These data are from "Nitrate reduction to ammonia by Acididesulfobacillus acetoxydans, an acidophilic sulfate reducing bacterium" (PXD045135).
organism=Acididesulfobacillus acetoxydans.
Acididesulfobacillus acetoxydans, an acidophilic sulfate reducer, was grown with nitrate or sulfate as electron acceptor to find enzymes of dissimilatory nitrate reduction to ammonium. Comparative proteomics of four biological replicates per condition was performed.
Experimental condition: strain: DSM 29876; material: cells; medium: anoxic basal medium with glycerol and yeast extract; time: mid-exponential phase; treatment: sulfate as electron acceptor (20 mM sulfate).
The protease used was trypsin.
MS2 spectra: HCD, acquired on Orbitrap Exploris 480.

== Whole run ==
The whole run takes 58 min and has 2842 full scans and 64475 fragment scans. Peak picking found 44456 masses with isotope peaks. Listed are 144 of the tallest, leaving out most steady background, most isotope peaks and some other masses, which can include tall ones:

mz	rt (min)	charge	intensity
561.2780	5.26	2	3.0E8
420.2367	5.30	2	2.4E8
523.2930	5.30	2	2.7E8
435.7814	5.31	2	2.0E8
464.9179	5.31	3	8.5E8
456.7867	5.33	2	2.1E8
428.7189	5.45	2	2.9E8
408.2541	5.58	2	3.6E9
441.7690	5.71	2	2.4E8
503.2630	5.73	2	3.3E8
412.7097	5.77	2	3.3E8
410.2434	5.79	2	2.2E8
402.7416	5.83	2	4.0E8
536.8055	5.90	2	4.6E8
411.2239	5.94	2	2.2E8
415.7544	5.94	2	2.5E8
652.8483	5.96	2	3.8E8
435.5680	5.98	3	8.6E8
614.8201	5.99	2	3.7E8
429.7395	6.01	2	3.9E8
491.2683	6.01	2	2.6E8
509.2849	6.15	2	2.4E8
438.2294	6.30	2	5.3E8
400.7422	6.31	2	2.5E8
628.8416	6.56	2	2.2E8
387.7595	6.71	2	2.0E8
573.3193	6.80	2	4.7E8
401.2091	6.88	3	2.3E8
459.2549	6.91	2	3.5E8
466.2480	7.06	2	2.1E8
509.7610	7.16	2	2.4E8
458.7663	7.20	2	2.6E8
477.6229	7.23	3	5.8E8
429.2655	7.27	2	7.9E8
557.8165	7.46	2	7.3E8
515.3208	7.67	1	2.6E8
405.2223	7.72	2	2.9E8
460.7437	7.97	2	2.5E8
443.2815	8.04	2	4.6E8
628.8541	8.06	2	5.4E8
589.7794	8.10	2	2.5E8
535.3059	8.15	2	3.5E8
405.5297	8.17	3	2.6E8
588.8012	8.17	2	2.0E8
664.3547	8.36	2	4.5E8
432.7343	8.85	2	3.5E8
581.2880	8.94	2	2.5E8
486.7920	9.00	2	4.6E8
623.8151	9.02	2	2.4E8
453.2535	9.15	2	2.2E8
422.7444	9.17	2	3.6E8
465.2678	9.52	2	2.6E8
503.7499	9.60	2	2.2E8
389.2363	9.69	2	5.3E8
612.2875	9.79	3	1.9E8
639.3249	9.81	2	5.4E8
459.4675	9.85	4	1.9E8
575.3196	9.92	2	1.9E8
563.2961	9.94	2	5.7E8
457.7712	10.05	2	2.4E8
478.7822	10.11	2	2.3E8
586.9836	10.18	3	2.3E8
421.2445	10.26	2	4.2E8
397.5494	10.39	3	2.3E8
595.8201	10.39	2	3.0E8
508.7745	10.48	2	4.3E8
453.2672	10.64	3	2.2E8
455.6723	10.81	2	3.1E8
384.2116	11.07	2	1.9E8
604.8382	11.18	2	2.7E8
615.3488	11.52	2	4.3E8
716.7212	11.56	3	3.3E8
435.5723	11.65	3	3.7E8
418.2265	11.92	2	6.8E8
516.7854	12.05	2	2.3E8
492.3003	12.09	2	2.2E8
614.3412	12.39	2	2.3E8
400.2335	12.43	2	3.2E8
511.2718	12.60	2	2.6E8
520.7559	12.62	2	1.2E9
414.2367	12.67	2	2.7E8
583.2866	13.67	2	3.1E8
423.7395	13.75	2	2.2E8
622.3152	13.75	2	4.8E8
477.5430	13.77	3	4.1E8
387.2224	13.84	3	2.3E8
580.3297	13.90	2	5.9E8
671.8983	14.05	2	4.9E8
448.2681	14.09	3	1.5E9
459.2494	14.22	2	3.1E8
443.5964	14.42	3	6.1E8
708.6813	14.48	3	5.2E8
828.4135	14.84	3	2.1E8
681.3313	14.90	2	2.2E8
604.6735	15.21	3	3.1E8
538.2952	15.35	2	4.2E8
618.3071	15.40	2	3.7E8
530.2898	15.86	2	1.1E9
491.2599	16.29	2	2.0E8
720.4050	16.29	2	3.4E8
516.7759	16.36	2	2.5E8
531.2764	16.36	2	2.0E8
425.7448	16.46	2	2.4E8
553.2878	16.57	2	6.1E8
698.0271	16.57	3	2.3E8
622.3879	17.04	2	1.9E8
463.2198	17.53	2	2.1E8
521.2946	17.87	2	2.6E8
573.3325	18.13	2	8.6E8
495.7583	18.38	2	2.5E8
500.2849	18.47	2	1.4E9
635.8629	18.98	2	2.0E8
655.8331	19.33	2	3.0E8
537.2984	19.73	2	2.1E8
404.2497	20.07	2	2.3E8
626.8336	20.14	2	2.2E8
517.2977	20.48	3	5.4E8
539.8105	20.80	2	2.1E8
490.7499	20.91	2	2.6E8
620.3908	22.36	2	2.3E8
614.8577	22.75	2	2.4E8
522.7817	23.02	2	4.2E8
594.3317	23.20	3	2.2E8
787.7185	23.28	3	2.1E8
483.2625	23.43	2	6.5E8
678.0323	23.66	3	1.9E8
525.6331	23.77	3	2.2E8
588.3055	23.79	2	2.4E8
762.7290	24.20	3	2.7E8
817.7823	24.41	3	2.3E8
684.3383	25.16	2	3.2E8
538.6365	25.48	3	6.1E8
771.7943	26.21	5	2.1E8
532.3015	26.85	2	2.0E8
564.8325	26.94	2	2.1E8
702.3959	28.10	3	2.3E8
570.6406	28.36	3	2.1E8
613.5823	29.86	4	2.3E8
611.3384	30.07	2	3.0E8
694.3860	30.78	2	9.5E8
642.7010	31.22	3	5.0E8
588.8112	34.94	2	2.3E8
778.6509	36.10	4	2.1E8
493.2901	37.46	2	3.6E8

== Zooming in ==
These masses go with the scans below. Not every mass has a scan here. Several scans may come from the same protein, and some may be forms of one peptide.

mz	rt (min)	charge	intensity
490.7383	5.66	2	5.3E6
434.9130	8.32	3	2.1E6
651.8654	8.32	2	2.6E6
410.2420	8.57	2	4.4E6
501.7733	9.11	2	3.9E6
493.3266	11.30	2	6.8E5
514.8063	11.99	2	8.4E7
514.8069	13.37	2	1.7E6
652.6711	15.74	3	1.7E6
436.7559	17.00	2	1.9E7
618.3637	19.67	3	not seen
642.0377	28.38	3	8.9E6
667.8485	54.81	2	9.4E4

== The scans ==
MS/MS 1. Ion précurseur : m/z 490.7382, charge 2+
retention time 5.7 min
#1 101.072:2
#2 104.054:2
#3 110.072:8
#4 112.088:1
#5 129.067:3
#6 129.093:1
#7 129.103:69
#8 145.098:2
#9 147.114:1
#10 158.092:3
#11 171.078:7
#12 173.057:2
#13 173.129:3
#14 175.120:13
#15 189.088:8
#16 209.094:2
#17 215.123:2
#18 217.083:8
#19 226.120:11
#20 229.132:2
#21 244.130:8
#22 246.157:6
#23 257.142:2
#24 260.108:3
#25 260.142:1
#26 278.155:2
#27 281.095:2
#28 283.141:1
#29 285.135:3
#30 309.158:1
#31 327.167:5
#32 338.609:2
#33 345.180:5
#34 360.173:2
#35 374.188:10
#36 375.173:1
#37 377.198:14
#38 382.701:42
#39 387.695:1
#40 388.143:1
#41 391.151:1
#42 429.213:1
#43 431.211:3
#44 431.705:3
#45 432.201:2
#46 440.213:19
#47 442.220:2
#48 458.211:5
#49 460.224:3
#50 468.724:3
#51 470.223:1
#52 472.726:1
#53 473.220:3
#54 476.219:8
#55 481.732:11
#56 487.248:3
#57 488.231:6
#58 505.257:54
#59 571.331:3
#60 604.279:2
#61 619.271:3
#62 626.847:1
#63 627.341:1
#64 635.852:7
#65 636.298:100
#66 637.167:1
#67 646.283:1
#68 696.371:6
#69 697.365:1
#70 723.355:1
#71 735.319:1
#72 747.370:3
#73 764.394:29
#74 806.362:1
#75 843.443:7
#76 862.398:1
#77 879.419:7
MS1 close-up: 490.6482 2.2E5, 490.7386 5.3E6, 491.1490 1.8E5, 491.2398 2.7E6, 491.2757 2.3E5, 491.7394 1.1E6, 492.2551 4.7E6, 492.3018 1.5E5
Peaks accounted for: y5 (636.298), y4 (505.257), y6 2+ (382.701), y6 (764.394), y7 2+ (440.213), y3 (377.198), y1 (175.120), p-H2O 2+ (481.732), y6-NH3 2+ (374.188), b2 (217.083), internal DK (244.130), a2 (189.088), b4 (476.219), y7 (879.419), y4-NH3 (488.231), y2 (246.157), b4-H2O (458.211), b3-H2O (327.167), b3 (345.180), y4-H2O (487.248), y7-NH3 2+ (431.705), internal MQ (260.108), y5-NH3 (619.271), y6-NH3 (747.370), y1-NH3 (158.092), y7-H2O 2+ (431.211), y2-NH3 (229.132), imm. M (104.054), y3-NH3 (360.173), b5 (604.279), imm. Q (101.072), imm. R-NH3 (112.088), internal DKM (375.173), internal KM (260.142), b7 (806.362), b6 (735.319), y7-NH3 (862.398), internal MQM (391.151)
Likeliest peptide: TDKMQMAR
Estimated confidence: high
From: Aldolase-type TIM barrel (DEACI_4111, A0A8S0W5L8)

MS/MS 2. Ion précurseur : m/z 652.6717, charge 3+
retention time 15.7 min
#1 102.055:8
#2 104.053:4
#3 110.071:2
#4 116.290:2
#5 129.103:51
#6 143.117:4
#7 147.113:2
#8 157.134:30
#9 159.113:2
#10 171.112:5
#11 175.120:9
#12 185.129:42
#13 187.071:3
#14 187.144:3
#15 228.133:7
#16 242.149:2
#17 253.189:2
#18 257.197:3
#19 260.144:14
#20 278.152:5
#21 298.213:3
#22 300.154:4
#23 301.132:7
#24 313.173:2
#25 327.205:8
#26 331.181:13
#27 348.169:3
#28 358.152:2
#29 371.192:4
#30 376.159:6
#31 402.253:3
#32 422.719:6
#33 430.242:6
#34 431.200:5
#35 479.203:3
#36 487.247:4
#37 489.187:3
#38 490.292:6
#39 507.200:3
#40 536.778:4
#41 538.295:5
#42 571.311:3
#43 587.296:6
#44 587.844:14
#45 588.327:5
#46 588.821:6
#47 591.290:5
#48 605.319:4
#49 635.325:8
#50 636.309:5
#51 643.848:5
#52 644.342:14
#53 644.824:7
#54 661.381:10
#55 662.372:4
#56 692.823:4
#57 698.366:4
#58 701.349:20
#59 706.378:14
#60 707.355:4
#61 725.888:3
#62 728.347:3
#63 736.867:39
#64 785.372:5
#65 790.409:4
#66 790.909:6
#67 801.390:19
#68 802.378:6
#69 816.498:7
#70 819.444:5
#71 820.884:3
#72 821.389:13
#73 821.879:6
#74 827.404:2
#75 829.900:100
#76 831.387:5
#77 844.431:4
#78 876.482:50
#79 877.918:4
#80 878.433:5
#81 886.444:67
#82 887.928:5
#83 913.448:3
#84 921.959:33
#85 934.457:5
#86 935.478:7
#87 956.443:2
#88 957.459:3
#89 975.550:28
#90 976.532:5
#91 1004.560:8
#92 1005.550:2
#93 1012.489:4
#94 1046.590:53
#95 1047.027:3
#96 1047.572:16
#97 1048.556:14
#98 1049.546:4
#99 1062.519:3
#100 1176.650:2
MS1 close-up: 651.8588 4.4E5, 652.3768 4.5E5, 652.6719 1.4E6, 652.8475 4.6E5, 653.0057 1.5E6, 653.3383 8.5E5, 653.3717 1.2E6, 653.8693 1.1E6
Peaks accounted for: y16 2+ (829.900), y17 2+ (886.444), b2 (185.129), y14 2+ (736.867), y18 2+ (921.959), a2 (157.134), y13 2+ (701.349), y15 2+ (801.390), y16-NH3 2+ (821.389), y1 (175.120), imm. E (102.055), y12-H2O 2+ (635.325), internal LG (171.112), y10 2+ (536.778), internal ALGE (371.192), y6-H2O (698.366), y9 2+ (487.247), internal LG-CO (143.117), internal GE (187.071), y14-NH3 2+ (728.347), y18-NH3 2+ (913.448), b3 (298.213), internal ALG (242.149)
Likeliest peptide: IALGEANNTVEGAAANRER
Estimated confidence: high
From: N-acetylmuramic acid 6-phosphate etherase (murQ, A0A8S0W459)
Likely interfering peptide: MKAVGITDTTLR/2 at m/z 653.37, with b2 (260.144), b3 (331.181), y6 (706.378), y8 (876.482), y9 (975.550), y10 (1046.590)

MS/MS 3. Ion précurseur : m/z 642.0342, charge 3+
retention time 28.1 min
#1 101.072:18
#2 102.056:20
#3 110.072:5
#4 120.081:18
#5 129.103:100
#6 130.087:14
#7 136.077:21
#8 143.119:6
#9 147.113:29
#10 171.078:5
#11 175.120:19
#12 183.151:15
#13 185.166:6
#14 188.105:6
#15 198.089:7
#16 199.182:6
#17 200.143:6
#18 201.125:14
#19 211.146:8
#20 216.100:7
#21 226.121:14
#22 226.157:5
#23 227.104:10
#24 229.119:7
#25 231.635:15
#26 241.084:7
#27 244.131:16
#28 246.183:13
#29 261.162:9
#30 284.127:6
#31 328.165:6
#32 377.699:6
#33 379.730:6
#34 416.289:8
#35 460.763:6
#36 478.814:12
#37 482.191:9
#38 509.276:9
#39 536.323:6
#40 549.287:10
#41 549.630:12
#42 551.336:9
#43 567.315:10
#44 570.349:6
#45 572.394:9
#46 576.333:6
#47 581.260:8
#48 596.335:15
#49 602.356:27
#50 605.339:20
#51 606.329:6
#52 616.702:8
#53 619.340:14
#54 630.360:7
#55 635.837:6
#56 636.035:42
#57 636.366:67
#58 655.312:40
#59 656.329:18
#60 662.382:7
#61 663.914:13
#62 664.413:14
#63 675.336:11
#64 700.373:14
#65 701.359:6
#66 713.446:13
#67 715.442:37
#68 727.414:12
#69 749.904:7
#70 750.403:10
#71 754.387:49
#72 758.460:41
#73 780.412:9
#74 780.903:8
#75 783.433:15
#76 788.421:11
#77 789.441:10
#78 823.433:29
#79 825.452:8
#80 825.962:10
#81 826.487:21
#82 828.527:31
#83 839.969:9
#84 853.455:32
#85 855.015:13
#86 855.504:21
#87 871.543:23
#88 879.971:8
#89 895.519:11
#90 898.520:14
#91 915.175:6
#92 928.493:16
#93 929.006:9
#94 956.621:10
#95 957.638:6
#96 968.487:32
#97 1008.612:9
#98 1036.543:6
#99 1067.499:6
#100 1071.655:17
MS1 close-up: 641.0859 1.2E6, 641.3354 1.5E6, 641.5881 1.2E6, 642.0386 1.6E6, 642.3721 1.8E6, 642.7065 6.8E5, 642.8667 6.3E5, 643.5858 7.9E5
Peaks accounted for: y1-H2O (129.103), p-NH3 3+ (636.366), b7 (754.387), p-H2O 3+ (636.035), b6 (655.312), y7 (715.442), b9 (968.487), b8 (853.455), y8 (828.527), y1 (147.113), y6 (602.356), b11 2+ (605.339), imm. E (102.056), imm. Q (101.072), y10 (1071.655), b11-H2O 2+ (596.335), b15 2+ (783.433), y1-NH3 (130.087), y2 (246.183), y9 2+ (478.814), y9 (956.621), b16 2+ (839.969), y4 (416.289), b7 2+ (377.699), b6 2+ (328.165), internal GPE (284.127), y10 2+ (536.323)
Likeliest peptide: RQSGPEVVDKLLGEGLVK
Estimated confidence: high
From: Aldolase-type TIM barrel (DEACI_4111, A0A8S0W5L8)

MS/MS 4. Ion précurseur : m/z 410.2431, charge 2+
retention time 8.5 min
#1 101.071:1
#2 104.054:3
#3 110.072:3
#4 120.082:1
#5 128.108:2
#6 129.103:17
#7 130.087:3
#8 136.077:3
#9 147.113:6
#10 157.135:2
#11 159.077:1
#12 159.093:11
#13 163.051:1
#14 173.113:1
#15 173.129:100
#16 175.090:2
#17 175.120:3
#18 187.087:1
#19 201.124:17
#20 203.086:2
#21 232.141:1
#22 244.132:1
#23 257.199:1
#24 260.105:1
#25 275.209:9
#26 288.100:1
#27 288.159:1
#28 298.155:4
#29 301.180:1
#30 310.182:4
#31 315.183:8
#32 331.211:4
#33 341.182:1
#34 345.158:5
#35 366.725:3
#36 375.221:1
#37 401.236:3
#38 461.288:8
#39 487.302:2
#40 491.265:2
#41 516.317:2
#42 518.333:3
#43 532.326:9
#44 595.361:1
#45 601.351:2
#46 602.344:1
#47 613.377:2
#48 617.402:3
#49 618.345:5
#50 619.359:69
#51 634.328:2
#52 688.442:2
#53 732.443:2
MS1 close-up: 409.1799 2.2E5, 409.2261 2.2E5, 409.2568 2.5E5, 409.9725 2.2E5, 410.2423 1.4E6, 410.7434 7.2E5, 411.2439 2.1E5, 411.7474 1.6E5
Peaks accounted for: a2 (173.129), y5 (619.359), y1-H2O (129.103), b2 (201.124), imm. W (159.093), y4 (532.326), y2 (275.209), internal WK (315.183), y3 (461.288), y1 (147.113), internal SAW (345.158), y5 2+ (310.182), y1-NH3 (130.087), y6 2+ (366.725), p-H2O 2+ (401.236), y5-H2O (601.351), y6 (732.443), internal SA (159.077), b3 (288.159), b4-H2O (341.182), y5-H2O 2+ (301.180), y2-H2O (257.199)
Likeliest peptide: SLSAWKK
Estimated confidence: high
From: RmlC-like jelly roll fold (DEACI_1333, A0A8S0XBB3)

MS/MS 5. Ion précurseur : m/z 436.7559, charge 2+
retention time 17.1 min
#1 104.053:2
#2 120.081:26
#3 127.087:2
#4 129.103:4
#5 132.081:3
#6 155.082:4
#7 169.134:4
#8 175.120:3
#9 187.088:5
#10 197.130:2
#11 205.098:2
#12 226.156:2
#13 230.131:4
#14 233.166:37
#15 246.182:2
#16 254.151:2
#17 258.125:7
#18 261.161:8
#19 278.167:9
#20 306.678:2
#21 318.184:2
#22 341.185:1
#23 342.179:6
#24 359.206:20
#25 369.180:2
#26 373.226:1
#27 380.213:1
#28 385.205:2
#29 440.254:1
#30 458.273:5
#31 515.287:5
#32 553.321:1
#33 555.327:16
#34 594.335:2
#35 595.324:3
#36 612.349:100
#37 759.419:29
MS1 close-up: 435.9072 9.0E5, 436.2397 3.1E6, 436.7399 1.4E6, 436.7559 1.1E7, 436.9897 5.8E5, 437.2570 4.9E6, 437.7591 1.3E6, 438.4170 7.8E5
Peaks accounted for: y6 (612.349), a2 (233.166), y7 (759.419), imm. F (120.081), y3 (359.206), y5 (555.327), y5 2+ (278.167), b2 (261.161), y3-NH3 (342.179), y4 (458.273), internal PV-CO (169.134), internal GP (155.082), y6-NH3 (595.324), y1 (175.120), b3 (318.184), internal PV (197.130), internal FG (205.098), internal GPV (254.151), y6 2+ (306.678), internal GP-CO (127.087), y6-H2O (594.335), y7 2+ (380.213)
Likeliest peptide: IFGPVPSR
Estimated confidence: high
From: Aldolase-type TIM barrel (DEACI_4111, A0A8S0W5L8)

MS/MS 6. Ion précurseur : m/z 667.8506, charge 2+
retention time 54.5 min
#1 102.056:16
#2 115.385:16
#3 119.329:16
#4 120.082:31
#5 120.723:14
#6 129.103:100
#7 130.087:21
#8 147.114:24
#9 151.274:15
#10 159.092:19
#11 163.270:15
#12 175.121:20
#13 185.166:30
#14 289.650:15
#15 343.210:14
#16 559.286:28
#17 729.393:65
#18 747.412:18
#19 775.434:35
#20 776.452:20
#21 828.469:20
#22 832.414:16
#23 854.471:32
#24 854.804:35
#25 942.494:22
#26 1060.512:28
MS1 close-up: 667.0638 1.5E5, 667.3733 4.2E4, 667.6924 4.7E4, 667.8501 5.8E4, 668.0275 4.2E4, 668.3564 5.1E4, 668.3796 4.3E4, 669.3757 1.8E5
Peaks accounted for: nothing assigned
Likeliest peptide: no peptide assigned

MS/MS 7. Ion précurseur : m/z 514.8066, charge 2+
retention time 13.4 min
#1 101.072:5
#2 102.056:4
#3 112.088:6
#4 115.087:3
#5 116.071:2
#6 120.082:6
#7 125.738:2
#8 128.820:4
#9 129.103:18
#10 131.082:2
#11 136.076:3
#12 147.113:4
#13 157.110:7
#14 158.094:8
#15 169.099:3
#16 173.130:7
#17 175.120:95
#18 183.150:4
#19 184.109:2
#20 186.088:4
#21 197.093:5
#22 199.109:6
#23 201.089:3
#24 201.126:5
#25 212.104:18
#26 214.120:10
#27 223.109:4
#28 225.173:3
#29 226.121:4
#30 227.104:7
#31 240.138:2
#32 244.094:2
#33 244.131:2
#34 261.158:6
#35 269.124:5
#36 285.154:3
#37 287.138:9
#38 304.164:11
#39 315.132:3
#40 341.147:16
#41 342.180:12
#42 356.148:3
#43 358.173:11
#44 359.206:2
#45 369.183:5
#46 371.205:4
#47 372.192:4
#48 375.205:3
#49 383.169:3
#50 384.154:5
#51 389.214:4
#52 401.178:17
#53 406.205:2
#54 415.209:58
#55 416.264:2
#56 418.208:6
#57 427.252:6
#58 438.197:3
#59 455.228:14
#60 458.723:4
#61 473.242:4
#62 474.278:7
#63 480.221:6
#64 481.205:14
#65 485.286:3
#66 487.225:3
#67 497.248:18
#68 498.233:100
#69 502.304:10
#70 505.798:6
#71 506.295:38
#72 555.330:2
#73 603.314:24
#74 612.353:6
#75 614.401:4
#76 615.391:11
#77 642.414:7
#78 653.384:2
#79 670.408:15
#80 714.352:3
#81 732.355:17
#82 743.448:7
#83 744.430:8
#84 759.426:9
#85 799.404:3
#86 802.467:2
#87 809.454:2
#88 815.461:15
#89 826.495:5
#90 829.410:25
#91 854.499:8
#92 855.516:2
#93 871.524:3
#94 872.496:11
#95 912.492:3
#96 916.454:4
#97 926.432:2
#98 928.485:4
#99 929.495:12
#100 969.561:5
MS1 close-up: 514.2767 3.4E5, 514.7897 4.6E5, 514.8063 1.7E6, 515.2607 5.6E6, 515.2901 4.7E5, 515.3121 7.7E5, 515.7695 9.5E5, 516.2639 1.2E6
Against scan 5, the neutral mass is about 156.10 Da heavier. The peaks in common include that scan's y1, y3, y5, y6 and y7. Moved by the same mass: that scan's b3 to 474.278 (b4 here).
Peaks accounted for: y1 (175.120), p-NH3 2+ (506.295), b6 (670.408), y3-NH3 (342.180), y8 (872.496), y7 (759.426), b8 (854.499), y1-NH3 (158.094), a6 (642.414), y1-H2O (157.110), b4 (474.278), p-H2O 2+ (505.798), imm. F (120.082), y6 (612.353), imm. R-NH3 (112.088), a8 (826.495), y7-H2O 2+ (371.205), b6-NH3 (653.384), y5 (555.330), y3 (359.206)
Likeliest peptide: RIFGPVPSR
Estimated confidence: high
From: Aldolase-type TIM barrel (DEACI_4111, A0A8S0W5L8)

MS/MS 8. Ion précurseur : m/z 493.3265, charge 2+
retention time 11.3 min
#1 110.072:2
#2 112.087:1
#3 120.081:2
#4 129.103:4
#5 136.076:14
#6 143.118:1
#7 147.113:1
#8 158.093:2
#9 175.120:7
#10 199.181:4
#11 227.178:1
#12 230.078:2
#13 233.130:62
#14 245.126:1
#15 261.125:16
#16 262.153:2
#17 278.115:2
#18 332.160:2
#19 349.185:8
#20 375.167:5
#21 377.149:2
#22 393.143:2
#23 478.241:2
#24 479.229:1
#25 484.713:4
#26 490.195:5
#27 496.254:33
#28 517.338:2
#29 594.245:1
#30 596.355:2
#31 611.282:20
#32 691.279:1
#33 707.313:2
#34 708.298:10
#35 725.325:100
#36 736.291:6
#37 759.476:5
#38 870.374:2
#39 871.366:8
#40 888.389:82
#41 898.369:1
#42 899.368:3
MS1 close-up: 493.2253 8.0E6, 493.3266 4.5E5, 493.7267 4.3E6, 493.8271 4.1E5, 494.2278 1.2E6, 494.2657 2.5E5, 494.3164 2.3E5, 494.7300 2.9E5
Peaks accounted for: y7 (759.476), a2 (199.181), y1-H2O (129.103), y5 (517.338), y1 (147.113), b2 (227.178)
Likeliest peptide: LINKGILSK
Estimated confidence: fairly high
From: Helix_turn_helix multiple antibiotic resistance protein (DEACI_2017, A0A8S0WZX8)
Likely interfering peptide: PYNDFSSR/2 at m/z 493.23, with y1 (175.120), b2 (261.125), y2 (262.153), y3 (349.185), b3 (375.167), b4 (490.195), y4 (496.254), y5 (611.282), y6 (725.325), y7 (888.389)

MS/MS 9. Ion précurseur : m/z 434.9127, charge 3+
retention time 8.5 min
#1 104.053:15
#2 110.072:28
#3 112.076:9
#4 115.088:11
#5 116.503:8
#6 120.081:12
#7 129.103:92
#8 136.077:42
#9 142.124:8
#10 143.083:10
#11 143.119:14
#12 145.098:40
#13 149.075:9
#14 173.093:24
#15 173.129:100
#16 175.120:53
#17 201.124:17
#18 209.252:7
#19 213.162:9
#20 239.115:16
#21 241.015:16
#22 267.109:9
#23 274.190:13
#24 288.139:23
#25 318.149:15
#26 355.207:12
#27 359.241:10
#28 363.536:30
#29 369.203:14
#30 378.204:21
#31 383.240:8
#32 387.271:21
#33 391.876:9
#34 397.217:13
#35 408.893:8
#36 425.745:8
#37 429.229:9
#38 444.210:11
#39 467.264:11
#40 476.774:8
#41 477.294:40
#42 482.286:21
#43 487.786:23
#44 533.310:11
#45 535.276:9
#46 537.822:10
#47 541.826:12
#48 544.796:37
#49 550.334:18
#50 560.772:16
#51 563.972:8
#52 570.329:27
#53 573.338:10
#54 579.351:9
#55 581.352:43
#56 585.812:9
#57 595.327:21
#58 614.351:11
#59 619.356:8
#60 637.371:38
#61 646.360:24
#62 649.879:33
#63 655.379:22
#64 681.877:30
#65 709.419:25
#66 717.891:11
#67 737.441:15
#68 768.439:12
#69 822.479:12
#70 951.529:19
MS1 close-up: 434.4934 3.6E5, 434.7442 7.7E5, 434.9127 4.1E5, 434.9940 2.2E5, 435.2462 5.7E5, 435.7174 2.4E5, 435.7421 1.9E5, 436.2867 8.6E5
Peaks accounted for: y1 (175.120), imm. Y (136.077), y5 (637.371), y9 2+ (544.796), y9 3+ (363.536), imm. H (110.072), y3 (387.271), y10 2+ (595.327), y8 (951.529), y4 (550.334), y2 (274.190), y10 3+ (397.217), y7 (822.479), y4-NH3 (533.310), y8-H2O 2+ (467.264), p-NH3 3+ (429.229), y5-H2O (619.356), y6 2+ (383.240)
Likeliest peptide: LTHEGKSYLVR
Estimated confidence: high
From: Aldolase-type TIM barrel (DEACI_4111, A0A8S0W5L8)

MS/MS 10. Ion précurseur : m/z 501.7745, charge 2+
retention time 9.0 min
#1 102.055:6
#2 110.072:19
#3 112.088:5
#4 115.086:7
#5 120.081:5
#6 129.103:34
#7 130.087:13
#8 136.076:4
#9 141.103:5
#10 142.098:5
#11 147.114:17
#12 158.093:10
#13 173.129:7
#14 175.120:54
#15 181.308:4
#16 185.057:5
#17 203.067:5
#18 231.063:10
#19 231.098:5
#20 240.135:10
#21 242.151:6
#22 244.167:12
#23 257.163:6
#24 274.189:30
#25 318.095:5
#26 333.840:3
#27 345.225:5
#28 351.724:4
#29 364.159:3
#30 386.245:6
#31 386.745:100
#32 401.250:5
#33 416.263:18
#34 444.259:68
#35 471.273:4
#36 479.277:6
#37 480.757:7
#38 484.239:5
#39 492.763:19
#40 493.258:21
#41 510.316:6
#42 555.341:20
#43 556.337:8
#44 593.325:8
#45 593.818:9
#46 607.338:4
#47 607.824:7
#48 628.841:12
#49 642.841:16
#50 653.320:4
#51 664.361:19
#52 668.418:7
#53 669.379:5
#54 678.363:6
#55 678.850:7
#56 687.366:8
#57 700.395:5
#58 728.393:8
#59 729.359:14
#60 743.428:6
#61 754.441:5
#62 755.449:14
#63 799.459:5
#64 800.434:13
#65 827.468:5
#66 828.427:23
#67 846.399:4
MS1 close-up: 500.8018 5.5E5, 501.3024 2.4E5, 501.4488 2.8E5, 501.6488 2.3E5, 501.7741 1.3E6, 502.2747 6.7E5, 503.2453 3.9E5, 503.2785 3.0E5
Peaks accounted for: y7 2+ (386.745), y8 2+ (444.259), y1 (175.120), y2 (274.189), b8 (828.427), p-NH3 2+ (493.258), y5-NH3 (555.341), p-H2O 2+ (492.763), y4 (416.263), b7 (729.359), y7-NH3 (755.449), a8 (800.434), b2 (231.063), y1-NH3 (158.093), y6-NH3 (668.418), internal AAV (242.151), y2-NH3 (257.163), imm. R-NH3 (112.088), a2 (203.067), b3 (318.095), y3 (345.225)
Likeliest peptide: DDSLRAAVR
Estimated confidence: high
From: Aldolase-type TIM barrel (DEACI_4111, A0A8S0W5L8)

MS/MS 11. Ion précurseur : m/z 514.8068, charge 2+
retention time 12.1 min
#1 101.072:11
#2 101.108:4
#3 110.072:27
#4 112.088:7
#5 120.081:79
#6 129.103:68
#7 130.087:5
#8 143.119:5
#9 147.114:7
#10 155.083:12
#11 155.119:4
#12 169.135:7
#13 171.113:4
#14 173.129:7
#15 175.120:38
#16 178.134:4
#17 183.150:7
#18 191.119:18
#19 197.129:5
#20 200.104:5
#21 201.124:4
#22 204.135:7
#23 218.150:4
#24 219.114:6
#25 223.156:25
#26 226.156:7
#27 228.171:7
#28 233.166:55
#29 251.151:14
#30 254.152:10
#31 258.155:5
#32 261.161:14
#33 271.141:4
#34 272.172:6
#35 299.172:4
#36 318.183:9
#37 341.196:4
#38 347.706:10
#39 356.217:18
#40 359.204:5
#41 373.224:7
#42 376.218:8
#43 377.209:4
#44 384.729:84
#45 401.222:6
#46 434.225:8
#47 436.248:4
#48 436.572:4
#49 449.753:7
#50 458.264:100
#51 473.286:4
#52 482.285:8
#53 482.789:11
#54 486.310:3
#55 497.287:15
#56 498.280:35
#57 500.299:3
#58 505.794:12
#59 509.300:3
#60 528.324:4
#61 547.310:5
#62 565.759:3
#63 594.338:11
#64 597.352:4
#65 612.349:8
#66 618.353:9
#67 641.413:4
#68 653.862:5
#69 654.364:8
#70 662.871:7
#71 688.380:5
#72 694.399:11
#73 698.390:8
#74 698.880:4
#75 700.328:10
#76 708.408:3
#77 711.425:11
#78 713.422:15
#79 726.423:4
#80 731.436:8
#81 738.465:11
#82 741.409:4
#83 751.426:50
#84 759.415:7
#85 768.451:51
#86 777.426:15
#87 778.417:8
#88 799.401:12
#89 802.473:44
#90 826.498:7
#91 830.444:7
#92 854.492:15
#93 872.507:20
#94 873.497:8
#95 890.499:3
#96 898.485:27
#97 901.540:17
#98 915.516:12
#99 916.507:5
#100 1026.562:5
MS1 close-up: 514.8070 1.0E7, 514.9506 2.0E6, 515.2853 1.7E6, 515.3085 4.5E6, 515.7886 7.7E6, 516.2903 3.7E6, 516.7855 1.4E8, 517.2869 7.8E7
Compared with scan 5, this peptide measures about 156.10 Da heavier. Recurring here: scan 5's b2, b3 and y1. Shifted by that mass, divided by the ion's charge: scan 5's y5 to 711.425 (y6 here), y5 2+ to 356.217 (y6 2+ here), y6 to 768.451 (y7 here), y6 2+ to 384.729 (y7 2+ here), y7 to 915.516 (y8 here).
Peaks accounted for: y8 2+ (458.264), y7 2+ (384.729), imm. F (120.081), a2 (233.166), y7 (768.451), y7-NH3 (751.426), y1 (175.120), y4-NH3 (498.280), y8-NH3 (898.485), y6 2+ (356.217), b8 (854.492), b2 (261.161), y8 (915.516), internal GP (155.083), y6-NH3 (694.399), y6 (711.425), internal GPV (254.152), y6-NH3 2+ (347.706), b3 (318.183), y7-NH3 2+ (376.218), b7 (698.390), y8-NH3 2+ (449.753), a8 (826.498), internal PV-CO (169.135), imm. R-NH3 (112.088), internal FGPV (401.222), internal PV (197.129), y4 2+ (258.155), internal PSR (341.196), y5-NH3 (597.352)
Likeliest peptide: IFGPVPSRR
Estimated confidence: high
From: Aldolase-type TIM barrel (DEACI_4111, A0A8S0W5L8)
Likely interfering peptide: KVALALTEGK/2 at m/z 515.32, with y1 (147.114), y2 (204.135), b2 (228.171), y4 (434.225), y5 (547.310), y7 (731.436), y8 (802.473), y9 (901.540)

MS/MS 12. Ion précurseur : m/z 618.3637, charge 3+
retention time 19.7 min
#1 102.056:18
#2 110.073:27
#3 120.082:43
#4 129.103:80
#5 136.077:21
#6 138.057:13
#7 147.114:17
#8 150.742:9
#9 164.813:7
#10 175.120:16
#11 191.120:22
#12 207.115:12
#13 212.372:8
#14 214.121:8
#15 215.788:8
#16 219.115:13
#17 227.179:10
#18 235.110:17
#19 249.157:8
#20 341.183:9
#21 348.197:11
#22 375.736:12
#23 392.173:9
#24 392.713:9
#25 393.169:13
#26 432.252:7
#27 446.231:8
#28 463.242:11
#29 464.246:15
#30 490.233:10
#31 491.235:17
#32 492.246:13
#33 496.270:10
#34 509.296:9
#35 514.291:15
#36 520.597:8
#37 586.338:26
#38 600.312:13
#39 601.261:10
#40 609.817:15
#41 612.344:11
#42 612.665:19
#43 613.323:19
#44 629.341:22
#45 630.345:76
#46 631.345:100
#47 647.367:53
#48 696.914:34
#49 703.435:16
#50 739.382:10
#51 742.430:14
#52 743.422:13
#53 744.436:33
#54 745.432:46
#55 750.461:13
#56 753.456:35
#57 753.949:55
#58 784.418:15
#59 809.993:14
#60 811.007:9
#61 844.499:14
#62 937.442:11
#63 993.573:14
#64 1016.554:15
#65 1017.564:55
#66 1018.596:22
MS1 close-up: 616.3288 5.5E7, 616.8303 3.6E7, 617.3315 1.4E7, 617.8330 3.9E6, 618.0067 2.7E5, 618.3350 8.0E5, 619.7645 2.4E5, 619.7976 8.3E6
Peaks accounted for: y11 2+ (647.367), y6 (745.432), y13 2+ (753.456), y12 2+ (696.914), y13-H2O 2+ (744.436), imm. Y (136.077), imm. E (102.056), b2 (235.110), y1 (175.120), y14 2+ (809.993), a2 (207.115), b3 (348.197)
Likeliest peptide: AYILVPTRPPAEKEIR
Estimated confidence: fairly high
From: Aldolase-type TIM barrel (DEACI_4111, A0A8S0W5L8)

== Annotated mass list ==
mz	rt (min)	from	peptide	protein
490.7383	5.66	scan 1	TDKMQMAR	Aldolase-type TIM barrel (A0A8S0W5L8)
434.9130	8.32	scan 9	LTHEGKSYLVR	Aldolase-type TIM barrel (A0A8S0W5L8)
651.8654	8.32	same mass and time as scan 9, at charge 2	LTHEGKSYLVR	Aldolase-type TIM barrel (A0A8S0W5L8)
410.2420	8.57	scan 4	SLSAWKK	RmlC-like jelly roll fold (A0A8S0XBB3)
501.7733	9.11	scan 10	DDSLRAAVR	Aldolase-type TIM barrel (A0A8S0W5L8)
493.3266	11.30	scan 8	LINKGILSK	Helix_turn_helix multiple antibiotic resistance protein (A0A8S0WZX8)
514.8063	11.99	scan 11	IFGPVPSRR	Aldolase-type TIM barrel (A0A8S0W5L8)
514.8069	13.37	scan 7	RIFGPVPSR	Aldolase-type TIM barrel (A0A8S0W5L8)
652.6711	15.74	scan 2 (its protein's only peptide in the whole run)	IALGEANNTVEGAAANRER	murQ (rests on one peptide)
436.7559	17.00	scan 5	IFGPVPSR	Aldolase-type TIM barrel (A0A8S0W5L8)
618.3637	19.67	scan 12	AYILVPTRPPAEKEIR	Aldolase-type TIM barrel (A0A8S0W5L8)
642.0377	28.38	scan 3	RQSGPEVVDKLLGEGLVK	Aldolase-type TIM barrel (A0A8S0W5L8)
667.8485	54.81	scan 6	unknown	-

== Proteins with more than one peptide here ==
- Scans 1, 3, 5, 7, 9, 10, 11 and 12: 8 peptides of Aldolase-type TIM barrel (DEACI_4111, A0A8S0W5L8). These scans cover residues 10-19, 46-53, 209-224, 228-236, 288-305 and 307-317 of its 319 residues.